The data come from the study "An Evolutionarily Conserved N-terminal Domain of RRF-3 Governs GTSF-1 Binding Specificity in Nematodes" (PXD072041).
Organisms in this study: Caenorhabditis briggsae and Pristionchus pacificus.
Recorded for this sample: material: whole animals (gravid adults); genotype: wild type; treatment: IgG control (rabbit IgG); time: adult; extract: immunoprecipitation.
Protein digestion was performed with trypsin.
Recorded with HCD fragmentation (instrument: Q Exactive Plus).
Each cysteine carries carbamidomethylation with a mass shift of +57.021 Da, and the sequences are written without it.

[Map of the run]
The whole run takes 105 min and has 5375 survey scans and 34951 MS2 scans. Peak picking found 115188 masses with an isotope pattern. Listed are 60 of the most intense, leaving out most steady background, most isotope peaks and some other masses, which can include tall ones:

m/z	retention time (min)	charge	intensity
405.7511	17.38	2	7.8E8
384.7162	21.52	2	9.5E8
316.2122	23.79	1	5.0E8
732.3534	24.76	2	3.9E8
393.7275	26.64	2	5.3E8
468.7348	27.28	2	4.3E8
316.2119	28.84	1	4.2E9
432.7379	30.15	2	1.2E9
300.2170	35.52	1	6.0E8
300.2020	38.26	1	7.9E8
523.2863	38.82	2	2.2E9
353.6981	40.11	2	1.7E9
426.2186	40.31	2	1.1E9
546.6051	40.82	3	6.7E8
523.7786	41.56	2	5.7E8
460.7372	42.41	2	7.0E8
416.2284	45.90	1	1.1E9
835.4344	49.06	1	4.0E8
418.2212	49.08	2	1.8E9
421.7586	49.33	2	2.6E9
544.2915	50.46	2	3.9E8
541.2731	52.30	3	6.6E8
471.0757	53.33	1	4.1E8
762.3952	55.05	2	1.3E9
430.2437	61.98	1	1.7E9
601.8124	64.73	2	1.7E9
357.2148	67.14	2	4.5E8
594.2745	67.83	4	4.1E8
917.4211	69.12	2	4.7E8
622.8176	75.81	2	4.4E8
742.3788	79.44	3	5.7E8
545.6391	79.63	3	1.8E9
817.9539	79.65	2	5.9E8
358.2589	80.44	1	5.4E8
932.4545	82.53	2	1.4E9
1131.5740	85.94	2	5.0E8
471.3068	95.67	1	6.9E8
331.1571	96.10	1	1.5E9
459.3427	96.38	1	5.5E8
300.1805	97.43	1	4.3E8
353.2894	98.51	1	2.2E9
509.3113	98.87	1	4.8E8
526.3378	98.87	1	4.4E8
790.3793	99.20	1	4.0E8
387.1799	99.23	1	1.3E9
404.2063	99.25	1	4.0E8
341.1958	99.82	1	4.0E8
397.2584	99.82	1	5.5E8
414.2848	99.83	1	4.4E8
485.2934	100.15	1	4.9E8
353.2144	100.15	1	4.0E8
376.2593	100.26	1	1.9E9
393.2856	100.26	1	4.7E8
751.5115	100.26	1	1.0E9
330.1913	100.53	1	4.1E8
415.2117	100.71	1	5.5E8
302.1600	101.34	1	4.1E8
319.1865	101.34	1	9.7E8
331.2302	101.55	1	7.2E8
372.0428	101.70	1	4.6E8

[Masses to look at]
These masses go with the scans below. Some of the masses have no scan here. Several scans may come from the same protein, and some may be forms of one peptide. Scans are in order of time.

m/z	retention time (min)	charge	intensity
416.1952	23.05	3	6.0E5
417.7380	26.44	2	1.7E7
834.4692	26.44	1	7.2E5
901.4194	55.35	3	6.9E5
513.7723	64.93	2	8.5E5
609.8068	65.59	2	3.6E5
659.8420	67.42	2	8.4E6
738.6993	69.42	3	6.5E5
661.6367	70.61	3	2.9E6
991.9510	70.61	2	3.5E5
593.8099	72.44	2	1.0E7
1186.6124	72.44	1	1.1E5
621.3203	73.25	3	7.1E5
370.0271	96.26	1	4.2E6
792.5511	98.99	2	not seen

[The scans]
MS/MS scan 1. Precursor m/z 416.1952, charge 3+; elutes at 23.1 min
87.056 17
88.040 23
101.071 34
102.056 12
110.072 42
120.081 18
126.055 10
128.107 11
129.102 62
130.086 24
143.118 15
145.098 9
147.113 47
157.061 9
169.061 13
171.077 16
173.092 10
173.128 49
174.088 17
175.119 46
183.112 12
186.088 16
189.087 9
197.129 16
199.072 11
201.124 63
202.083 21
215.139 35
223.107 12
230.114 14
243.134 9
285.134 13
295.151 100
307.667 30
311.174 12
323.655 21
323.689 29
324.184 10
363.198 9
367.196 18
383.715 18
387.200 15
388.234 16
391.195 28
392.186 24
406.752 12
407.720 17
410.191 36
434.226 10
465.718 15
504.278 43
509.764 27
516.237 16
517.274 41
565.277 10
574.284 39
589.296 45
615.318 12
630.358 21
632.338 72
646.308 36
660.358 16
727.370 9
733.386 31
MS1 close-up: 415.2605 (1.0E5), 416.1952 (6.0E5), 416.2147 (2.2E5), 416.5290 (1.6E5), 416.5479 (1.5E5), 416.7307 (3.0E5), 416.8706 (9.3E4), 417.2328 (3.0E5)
What each peak is: 147.11 -> y1, 434.23 -> y4, 646.31 -> y6, 323.66 -> y6^2+, 392.19 -> y7^2+, 465.72 -> y8^2+, 516.24 -> y9^2+, 129.10 -> y1-H2O, 130.09 -> y1-NH3, 199.07 -> b2-NH3, 101.07 -> a1, 410.19 -> precursor-H2O^3+, 88.04 -> Imm-D, 102.06 -> Imm-E, 110.07 -> Imm-H, 120.08 -> Imm-F
Putative IDs:
#1 QSTFHPDTGEK (prob. 95%)

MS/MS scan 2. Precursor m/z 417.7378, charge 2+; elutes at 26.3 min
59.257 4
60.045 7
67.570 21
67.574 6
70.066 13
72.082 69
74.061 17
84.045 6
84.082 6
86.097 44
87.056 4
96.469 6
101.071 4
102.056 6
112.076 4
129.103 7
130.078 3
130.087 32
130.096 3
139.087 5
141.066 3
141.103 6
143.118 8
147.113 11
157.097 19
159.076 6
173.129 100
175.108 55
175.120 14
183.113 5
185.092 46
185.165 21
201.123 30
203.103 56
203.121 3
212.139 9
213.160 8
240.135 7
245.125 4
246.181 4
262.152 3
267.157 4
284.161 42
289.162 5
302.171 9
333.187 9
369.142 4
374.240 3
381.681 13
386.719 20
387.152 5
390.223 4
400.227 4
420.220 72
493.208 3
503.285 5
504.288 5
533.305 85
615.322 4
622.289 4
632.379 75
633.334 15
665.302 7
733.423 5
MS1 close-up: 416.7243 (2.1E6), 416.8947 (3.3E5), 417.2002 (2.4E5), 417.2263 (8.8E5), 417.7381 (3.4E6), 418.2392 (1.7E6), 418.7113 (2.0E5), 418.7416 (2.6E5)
What each peak is: 175.12 -> y1, 262.15 -> y2, 333.19 -> y3, 420.22 -> y4, 533.31 -> y5, 267.16 -> y5^2+, 632.38 -> y6, 733.42 -> y7, 203.10 -> b2, 302.17 -> b3, 245.13 -> y2-NH3, 185.09 -> b2-H2O, 284.16 -> b3-H2O, 74.06 -> a1, 175.11 -> a2, 141.07 -> int(SA-H2O), 159.08 -> int(SA), 173.13 -> int(TV-CO), 183.11 -> int(TV-H2O), 185.17 -> int(VI-CO), 201.12 -> int(TV), 213.16 -> int(VI), 60.05 -> Imm-S, 72.08 -> Imm-V, 86.10 -> Imm-L/I
Putative IDs:
#1 TTVISASR (prob. 99%)

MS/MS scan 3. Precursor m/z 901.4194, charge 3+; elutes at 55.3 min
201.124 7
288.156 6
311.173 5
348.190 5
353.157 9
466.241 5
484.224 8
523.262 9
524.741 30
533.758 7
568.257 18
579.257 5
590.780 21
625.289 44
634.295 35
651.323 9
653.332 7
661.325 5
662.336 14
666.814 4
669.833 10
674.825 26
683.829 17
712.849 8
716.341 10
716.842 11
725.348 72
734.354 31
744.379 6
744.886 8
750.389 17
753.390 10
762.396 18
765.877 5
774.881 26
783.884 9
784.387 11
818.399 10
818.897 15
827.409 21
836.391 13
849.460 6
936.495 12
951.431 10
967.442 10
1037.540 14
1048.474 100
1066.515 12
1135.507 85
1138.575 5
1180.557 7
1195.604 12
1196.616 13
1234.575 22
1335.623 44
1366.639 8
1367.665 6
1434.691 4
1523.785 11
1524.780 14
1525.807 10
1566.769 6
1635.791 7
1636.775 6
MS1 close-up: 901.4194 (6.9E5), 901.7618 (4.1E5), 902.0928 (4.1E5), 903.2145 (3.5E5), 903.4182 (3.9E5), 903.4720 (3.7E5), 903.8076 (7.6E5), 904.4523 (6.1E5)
What each peak is: 348.19 -> y4, 579.26 -> y6, 836.39 -> y9, 951.43 -> y10, 1048.47 -> y11, 524.74 -> y11^2+, 1135.51 -> y12, 568.26 -> y12^2+, 1234.58 -> y13, 1335.62 -> y14, 1434.69 -> y15, 353.16 -> b3, 466.24 -> b4, 523.26 -> b5, 967.44 -> b9, 484.22 -> b9^2+, 1066.52 -> b10, 533.76 -> b10^2+, 1180.56 -> b11, 590.78 -> b11^2+, 634.30 -> b12^2+, 683.83 -> b13^2+, 734.35 -> b14^2+, 1566.77 -> b15, 783.88 -> b15^2+, 827.41 -> b16^2+, 625.29 -> b12-H2O^2+, 674.83 -> b13-H2O^2+, 725.35 -> b14-H2O^2+, 774.88 -> b15-H2O^2+, 1636.78 -> b16-NH3, 818.90 -> b16-NH3^2+, 201.12 -> int(VT), 288.16 -> int(SVT), 784.39 -> b15^2+ isotope
Putative IDs:
#1 TNHIGHSGYVNSVTVSPDGSLCASGGK selected as M+1 (prob. 90%)

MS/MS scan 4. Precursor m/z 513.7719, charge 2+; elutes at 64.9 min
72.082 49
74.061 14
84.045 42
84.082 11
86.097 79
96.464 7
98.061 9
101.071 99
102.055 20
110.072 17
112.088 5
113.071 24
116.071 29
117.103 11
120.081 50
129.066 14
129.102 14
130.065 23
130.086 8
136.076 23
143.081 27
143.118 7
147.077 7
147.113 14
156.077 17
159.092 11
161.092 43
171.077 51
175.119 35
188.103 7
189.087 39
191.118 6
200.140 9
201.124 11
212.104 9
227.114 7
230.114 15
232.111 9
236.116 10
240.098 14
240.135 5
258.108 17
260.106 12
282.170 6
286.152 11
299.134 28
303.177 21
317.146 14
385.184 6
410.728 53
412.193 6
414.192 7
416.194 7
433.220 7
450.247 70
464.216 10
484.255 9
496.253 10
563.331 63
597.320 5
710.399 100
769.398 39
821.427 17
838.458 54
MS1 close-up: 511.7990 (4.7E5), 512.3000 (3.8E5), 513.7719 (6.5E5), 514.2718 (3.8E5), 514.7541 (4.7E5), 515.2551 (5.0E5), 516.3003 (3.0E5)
What each peak is: 175.12 -> y1, 303.18 -> y2, 450.25 -> y3, 563.33 -> y4, 282.17 -> y4^2+, 710.40 -> y5, 838.46 -> y6, 189.09 -> b2, 317.15 -> b3, 464.22 -> b4, 286.15 -> y2-NH3, 433.22 -> y3-NH3, 821.43 -> y6-NH3, 171.08 -> b2-H2O, 299.13 -> b3-H2O, 161.09 -> a2, 212.10 -> int(TQ-H2O), 230.11 -> int(TQ), 74.06 -> Imm-T, 84.05 -> Imm-Q-NH3, 86.10 -> Imm-L/I, 101.07 -> Imm-Q, 112.09 -> Imm-R-NH3, 120.08 -> Imm-F
Putative IDs:
#1 STQFIFQR (prob. 99%)

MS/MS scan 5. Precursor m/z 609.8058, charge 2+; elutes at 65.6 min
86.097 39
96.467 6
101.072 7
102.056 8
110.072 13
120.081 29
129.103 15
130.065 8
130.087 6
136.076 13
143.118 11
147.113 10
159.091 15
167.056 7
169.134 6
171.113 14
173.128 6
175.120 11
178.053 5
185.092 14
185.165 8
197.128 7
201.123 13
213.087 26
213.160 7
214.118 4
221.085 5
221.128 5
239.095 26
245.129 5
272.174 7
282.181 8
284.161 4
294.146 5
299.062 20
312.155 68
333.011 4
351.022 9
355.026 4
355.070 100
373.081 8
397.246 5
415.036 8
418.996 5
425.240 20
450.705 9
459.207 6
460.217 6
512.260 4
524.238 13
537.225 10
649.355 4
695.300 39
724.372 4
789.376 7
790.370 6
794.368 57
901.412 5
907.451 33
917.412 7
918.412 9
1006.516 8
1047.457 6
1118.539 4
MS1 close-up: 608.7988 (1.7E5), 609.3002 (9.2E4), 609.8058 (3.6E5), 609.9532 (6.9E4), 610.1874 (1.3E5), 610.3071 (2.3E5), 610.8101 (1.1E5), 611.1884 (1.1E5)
What each peak is: 147.11 -> y1, 537.23 -> y4, 695.30 -> y6, 794.37 -> y7, 907.45 -> y8, 1006.52 -> y9, 213.09 -> b2, 312.16 -> b3, 425.24 -> b4, 129.10 -> y1-H2O, 130.09 -> y1-NH3, 294.15 -> b3-H2O, 185.09 -> a2, 284.16 -> a3, 397.25 -> a4, 169.13 -> int(PV-CO), 185.17 -> int(VI-CO), 197.13 -> int(PV), 213.16 -> int(VI), 86.10 -> Imm-L/I, 159.09 -> Imm-W
Putative IDs:
#1 DPVIVSAGW[+31.9898]DK (prob. 85%)

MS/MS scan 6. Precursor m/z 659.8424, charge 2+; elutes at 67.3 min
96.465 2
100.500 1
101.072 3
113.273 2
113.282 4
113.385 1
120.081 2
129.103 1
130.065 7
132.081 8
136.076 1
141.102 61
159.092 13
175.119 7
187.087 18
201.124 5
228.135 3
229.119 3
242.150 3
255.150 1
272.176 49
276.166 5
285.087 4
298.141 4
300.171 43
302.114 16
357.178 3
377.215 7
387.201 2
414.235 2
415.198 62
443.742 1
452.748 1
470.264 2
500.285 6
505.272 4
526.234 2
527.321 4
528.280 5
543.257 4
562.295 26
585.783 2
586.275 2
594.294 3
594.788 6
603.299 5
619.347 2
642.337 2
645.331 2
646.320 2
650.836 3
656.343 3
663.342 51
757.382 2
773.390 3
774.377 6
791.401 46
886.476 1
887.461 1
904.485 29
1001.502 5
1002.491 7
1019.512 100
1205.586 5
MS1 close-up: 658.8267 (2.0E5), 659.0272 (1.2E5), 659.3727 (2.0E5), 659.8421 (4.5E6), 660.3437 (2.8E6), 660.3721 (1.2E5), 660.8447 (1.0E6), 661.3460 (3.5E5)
What each peak is: 175.12 -> y1, 276.17 -> y2, 377.22 -> y3, 505.27 -> y4, 562.30 -> y5, 663.34 -> y6, 791.40 -> y7, 904.49 -> y8, 452.75 -> y8^2+, 1019.51 -> y9, 1205.59 -> y10, 603.30 -> y10^2+, 300.17 -> b2, 415.20 -> b3, 528.28 -> b4, 656.34 -> b5, 757.38 -> b6, 645.33 -> y6-H2O, 646.32 -> y6-NH3, 773.39 -> y7-H2O, 774.38 -> y7-NH3, 886.48 -> y8-H2O, 887.46 -> y8-NH3, 443.74 -> y8-H2O^2+, 1001.50 -> y9-H2O, 1002.49 -> y9-NH3, 594.29 -> y10-H2O^2+, 594.79 -> y10-NH3^2+, 272.18 -> a2, 387.20 -> a3, 500.29 -> a4, 650.84 -> precursor-H2O^2+, 201.12 -> int(DL-CO), 229.12 -> int(DL), 242.15 -> int(LQ), 302.11 -> int(WD), 357.18 -> int(DLQ), 543.26 -> int(WDLQ), 101.07 -> Imm-Q, 159.09 -> Imm-W
Putative IDs:
#1 LWDLQTGQTTR (prob. 99%)

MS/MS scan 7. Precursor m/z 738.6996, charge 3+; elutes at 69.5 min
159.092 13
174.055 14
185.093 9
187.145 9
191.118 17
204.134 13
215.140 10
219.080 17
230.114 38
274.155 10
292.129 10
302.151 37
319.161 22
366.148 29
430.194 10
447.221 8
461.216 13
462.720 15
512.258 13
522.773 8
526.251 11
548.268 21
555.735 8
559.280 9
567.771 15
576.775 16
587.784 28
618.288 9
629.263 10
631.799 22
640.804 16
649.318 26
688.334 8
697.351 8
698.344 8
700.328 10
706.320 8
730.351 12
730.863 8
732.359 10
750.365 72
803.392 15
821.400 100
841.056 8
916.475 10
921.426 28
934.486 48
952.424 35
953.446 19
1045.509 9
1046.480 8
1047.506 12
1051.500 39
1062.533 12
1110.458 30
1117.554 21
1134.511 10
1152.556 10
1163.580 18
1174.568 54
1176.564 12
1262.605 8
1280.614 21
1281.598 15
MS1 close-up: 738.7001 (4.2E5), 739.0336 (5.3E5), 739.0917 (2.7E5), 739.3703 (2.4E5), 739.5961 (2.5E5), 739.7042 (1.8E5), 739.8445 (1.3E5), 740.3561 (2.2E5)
What each peak is: 204.13 -> y2, 319.16 -> y3, 447.22 -> y4, 548.27 -> y5, 649.32 -> y6, 750.37 -> y7, 821.40 -> y8, 934.49 -> y9, 1062.53 -> y10, 1163.58 -> y11, 952.42 -> b9, 1051.50 -> b10, 526.25 -> b10^2+, 1152.56 -> b11, 576.78 -> b11^2+, 1280.61 -> b12, 640.80 -> b12^2+, 697.35 -> b13^2+, 430.19 -> y4-NH3, 732.36 -> y7-H2O, 803.39 -> y8-H2O, 916.48 -> y9-H2O, 1045.51 -> y10-NH3, 522.77 -> y10-H2O^2+, 567.77 -> b11-H2O^2+, 1262.61 -> b12-H2O, 631.80 -> b12-H2O^2+, 688.33 -> b13-H2O^2+, 187.15 -> int(TL-CO), 215.14 -> int(TL), 230.11 -> int(TQ), 159.09 -> Imm-W
Putative IDs:
#1 GTLEGHNGWVTQIATTTQN[+0.9840]GK (prob. 99%)

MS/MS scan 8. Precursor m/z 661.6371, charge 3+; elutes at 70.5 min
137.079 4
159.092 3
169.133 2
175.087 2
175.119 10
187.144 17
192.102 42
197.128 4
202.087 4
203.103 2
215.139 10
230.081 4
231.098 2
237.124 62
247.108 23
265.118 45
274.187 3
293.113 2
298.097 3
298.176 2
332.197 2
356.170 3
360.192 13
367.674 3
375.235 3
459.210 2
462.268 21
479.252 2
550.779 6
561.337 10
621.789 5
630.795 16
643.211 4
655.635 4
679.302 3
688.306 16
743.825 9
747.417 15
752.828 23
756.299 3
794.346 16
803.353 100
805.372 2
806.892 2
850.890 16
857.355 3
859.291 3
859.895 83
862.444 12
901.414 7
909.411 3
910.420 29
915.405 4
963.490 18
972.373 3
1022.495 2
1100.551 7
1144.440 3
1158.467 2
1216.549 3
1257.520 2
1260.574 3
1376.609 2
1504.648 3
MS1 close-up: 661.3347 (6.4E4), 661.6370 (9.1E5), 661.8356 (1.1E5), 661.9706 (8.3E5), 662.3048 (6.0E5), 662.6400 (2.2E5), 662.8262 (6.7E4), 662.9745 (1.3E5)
What each peak is: 175.12 -> y1, 274.19 -> y2, 375.24 -> y3, 462.27 -> y4, 561.34 -> y5, 747.42 -> y6, 862.44 -> y7, 963.49 -> y8, 1100.55 -> y9, 550.78 -> y9^2+, 1260.57 -> y10, 630.80 -> y10^2+, 688.31 -> y11^2+, 1504.65 -> y12, 752.83 -> y12^2+, 803.35 -> y13^2+, 859.90 -> y14^2+, 910.42 -> y15^2+, 265.12 -> b2, 479.25 -> b4, 621.79 -> y10-H2O^2+, 679.30 -> y11-H2O^2+, 743.83 -> y12-H2O^2+, 794.35 -> y13-H2O^2+, 850.89 -> y14-H2O^2+, 901.41 -> y15-H2O^2+, 247.11 -> b2-H2O, 360.19 -> b3-H2O, 237.12 -> a2, 655.64 -> precursor-H2O^3+, 187.14 -> int(TI-CO), 197.13 -> int(TI-H2O), 203.10 -> int(TE-CO), 215.14 -> int(TI), 231.10 -> int(TE), 298.10 -> int(CH), 459.21 -> int(ITED), 159.09 -> Imm-W
Putative IDs:
#1 YTITEDCHTDWVSTVR (prob. 99%)

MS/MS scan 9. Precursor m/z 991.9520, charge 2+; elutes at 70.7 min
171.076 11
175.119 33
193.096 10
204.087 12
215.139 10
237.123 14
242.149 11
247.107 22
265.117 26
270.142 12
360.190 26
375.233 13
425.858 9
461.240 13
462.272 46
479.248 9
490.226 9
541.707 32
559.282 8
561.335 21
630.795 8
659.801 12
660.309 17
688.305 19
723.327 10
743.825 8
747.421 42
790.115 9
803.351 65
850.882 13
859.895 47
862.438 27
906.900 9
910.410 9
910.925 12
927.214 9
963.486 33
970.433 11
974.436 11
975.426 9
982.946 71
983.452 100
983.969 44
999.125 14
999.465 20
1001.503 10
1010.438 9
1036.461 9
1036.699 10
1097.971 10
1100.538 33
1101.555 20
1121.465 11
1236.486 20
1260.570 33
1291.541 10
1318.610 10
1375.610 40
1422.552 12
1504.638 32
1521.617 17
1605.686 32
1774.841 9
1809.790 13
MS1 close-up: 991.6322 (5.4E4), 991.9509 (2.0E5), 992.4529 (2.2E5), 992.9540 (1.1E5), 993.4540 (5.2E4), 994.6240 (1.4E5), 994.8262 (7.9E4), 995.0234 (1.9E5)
The same neutral mass as scan 8, in a different charge state and at about the same time. Shared peaks include that scan's y9, y10, y10^2+, y11^2+, y12, y13^2+, y14^2+ and y15^2+.
What each peak is: 175.12 -> y1, 375.23 -> y3, 462.27 -> y4, 561.34 -> y5, 747.42 -> y6, 862.44 -> y7, 963.49 -> y8, 1100.54 -> y9, 1260.57 -> y10, 630.80 -> y10^2+, 1375.61 -> y11, 688.31 -> y11^2+, 1504.64 -> y12, 1605.69 -> y13, 803.35 -> y13^2+, 859.90 -> y14^2+, 910.41 -> y15^2+, 265.12 -> b2, 479.25 -> b4, 723.33 -> b6, 1121.47 -> b9, 1236.49 -> b10, 1422.55 -> b11, 1521.62 -> b12, 743.83 -> y12-H2O^2+, 850.88 -> y14-H2O^2+, 247.11 -> b2-H2O, 360.19 -> b3-H2O, 461.24 -> b4-H2O, 237.12 -> a2, 982.95 -> precursor-H2O^2+, 983.45 -> precursor-NH3^2+, 215.14 -> int(TI)
Putative IDs:
#1 YTITEDCHTDWVSTVR (prob. 99%)

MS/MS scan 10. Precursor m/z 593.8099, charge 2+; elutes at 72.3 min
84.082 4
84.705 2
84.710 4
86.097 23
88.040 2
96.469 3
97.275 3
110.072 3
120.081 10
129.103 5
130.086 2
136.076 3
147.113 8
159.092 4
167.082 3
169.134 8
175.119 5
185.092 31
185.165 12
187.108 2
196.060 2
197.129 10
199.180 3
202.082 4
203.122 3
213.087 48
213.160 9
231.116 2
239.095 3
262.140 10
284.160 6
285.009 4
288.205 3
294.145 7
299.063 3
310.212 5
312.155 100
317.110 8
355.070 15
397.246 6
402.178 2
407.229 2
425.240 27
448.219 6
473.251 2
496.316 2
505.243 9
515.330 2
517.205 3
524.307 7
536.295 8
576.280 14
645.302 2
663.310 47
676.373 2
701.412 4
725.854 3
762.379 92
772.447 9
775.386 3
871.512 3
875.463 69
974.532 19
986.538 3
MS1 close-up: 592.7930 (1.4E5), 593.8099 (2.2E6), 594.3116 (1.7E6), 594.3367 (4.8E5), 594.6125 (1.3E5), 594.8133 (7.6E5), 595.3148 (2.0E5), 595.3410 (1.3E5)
Compared with scan 5, the neutral mass is about 31.99 Da lighter. The peaks in common include that scan's b2, b3, b4 and y1. Moved by the same mass: scan 5's y4 to 505.24, y6 to 663.31, y7 to 762.38, y8 to 875.46, y9 to 974.53.
What each peak is: 147.11 -> y1, 262.14 -> y2, 448.22 -> y3, 505.24 -> y4, 576.28 -> y5, 663.31 -> y6, 762.38 -> y7, 875.46 -> y8, 974.53 -> y9, 536.30 -> y10^2+, 213.09 -> b2, 312.16 -> b3, 425.24 -> b4, 524.31 -> b5, 129.10 -> y1-H2O, 130.09 -> y1-NH3, 645.30 -> y6-H2O, 294.15 -> b3-H2O, 407.23 -> b4-H2O, 88.04 -> a1, 185.09 -> a2, 284.16 -> a3, 397.25 -> a4, 496.32 -> a5, 169.13 -> int(PV-CO), 185.17 -> int(VI-CO), 187.11 -> int(VS), 197.13 -> int(PV), 213.16 -> int(VI), 310.21 -> int(PVI), 402.18 -> int(SAGW), 84.08 -> Imm-K-NH3, 86.10 -> Imm-L/I, 159.09 -> Imm-W
Putative IDs:
#1 DPVIVSAGWDK (prob. 99%)

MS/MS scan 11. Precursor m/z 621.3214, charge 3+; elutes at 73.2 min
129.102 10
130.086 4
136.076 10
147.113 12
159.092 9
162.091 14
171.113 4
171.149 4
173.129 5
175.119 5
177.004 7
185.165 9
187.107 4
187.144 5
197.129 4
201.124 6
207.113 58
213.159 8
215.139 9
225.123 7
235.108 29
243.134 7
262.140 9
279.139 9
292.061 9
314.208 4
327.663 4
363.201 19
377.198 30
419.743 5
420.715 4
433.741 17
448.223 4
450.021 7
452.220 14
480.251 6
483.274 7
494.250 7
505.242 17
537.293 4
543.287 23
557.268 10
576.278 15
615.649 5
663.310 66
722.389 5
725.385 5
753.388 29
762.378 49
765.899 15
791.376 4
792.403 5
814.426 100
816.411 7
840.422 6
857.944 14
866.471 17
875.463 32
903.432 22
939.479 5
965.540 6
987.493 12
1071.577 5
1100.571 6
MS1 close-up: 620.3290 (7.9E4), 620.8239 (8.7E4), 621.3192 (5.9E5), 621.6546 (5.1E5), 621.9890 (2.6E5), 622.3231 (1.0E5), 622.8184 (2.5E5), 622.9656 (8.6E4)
Compared with scan 10, this peptide measures about 675.34 Da heavier. Shared peaks include that scan's y1, y2, y3, y4, y5, y6, y7 and y8. Moved by the same mass: scan 10's b3 to 987.49 (b9 here), b4 to 1100.57 (b10 here).
What each peak is: 147.11 -> y1, 262.14 -> y2, 448.22 -> y3, 505.24 -> y4, 576.28 -> y5, 663.31 -> y6, 762.38 -> y7, 875.46 -> y8, 1071.58 -> y10, 722.39 -> y13^2+, 765.90 -> y14^2+, 814.43 -> y15^2+, 543.29 -> y15^3+, 857.94 -> y16^2+, 235.11 -> b2, 791.38 -> b7, 987.49 -> b9, 494.25 -> b9^2+, 1100.57 -> b10, 129.10 -> y1-H2O, 130.09 -> y1-NH3, 792.40 -> b15-NH3^2+, 207.11 -> a2, 615.65 -> precursor-NH3^3+, 185.17 -> int(VI-CO), 187.11 -> int(VS), 197.13 -> int(PV), 213.16 -> int(VI), 557.27 -> int(PSTRD), 159.09 -> Imm-W
Putative IDs:
#1 FSPSTRDPVIVSAGWDK (prob. 99%)

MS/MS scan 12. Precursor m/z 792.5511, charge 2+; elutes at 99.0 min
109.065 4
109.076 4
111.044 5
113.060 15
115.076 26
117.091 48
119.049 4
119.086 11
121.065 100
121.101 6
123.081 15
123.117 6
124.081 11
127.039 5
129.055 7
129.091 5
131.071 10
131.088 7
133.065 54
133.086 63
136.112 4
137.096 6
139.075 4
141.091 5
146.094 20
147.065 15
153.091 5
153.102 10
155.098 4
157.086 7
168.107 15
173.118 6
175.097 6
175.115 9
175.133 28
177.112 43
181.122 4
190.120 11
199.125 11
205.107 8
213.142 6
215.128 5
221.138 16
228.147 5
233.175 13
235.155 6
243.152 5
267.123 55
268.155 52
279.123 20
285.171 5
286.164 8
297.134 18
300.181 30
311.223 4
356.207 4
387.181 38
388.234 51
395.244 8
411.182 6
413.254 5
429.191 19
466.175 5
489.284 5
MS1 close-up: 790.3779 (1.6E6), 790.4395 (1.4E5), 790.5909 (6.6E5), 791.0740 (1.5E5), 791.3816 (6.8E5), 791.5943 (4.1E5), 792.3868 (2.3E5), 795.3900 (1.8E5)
What each peak is: -
Putative IDs: unknown

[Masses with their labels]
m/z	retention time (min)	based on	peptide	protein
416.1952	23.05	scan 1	QSTFHPDTGEK	Sfxn-5 (A0A2A6CXI7)
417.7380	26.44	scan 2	TTVISASR	Small ribosomal subunit protein RACK1 (A0A8R1Y7N3)
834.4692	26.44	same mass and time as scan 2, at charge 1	TTVISASR	Small ribosomal subunit protein RACK1 (A0A8R1Y7N3)
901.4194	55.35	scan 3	TNHIGHSGYVNSVTVSPDGSLCASGGK selected as M+1	Small ribosomal subunit protein RACK1 (A0A8R1Y7N3)
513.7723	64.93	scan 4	STQFIFQR	Sfxn-5 (A0A2A6CXI7)
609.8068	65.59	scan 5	DPVIVSAGW[+31.9898]DK	Small ribosomal subunit protein RACK1 (A0A8R1Y7N3)
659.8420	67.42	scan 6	LWDLQTGQTTR	Small ribosomal subunit protein RACK1 (A0A8R1Y7N3)
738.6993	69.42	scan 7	GTLEGHNGWVTQIATTTQN[+0.9840]GK	Small ribosomal subunit protein RACK1 (A0A8R1Y7N3)
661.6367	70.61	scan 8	YTITEDCHTDWVSTVR	Small ribosomal subunit protein RACK1 (A0A8R1Y7N3)
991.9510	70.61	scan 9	YTITEDCHTDWVSTVR	Small ribosomal subunit protein RACK1 (A0A8R1Y7N3)
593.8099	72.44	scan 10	DPVIVSAGWDK	Small ribosomal subunit protein RACK1 (A0A8R1Y7N3)
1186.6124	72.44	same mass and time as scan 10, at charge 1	DPVIVSAGWDK	Small ribosomal subunit protein RACK1 (A0A8R1Y7N3)
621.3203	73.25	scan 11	FSPSTRDPVIVSAGWDK	Small ribosomal subunit protein RACK1 (A0A8R1Y7N3)
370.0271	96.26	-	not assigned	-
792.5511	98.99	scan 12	not assigned	-

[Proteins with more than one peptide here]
- Scans 1 and 4: 2 peptides of Sfxn-5 (WBGene00110783, A0A2A6CXI7, Pristionchus pacificus). These scans cover residues 85-95 and 187-194 of its 309 residues.
- Scans 2, 3, 5, 6, 7, 8, 9, 10 and 11: 7 peptides of Small ribosomal subunit protein RACK1 (WBGene00096829, A0A8R1Y7N3, Pristionchus pacificus). These scans cover residues 11-39, 95-105, 146-178 and 192-218 of its 322 residues.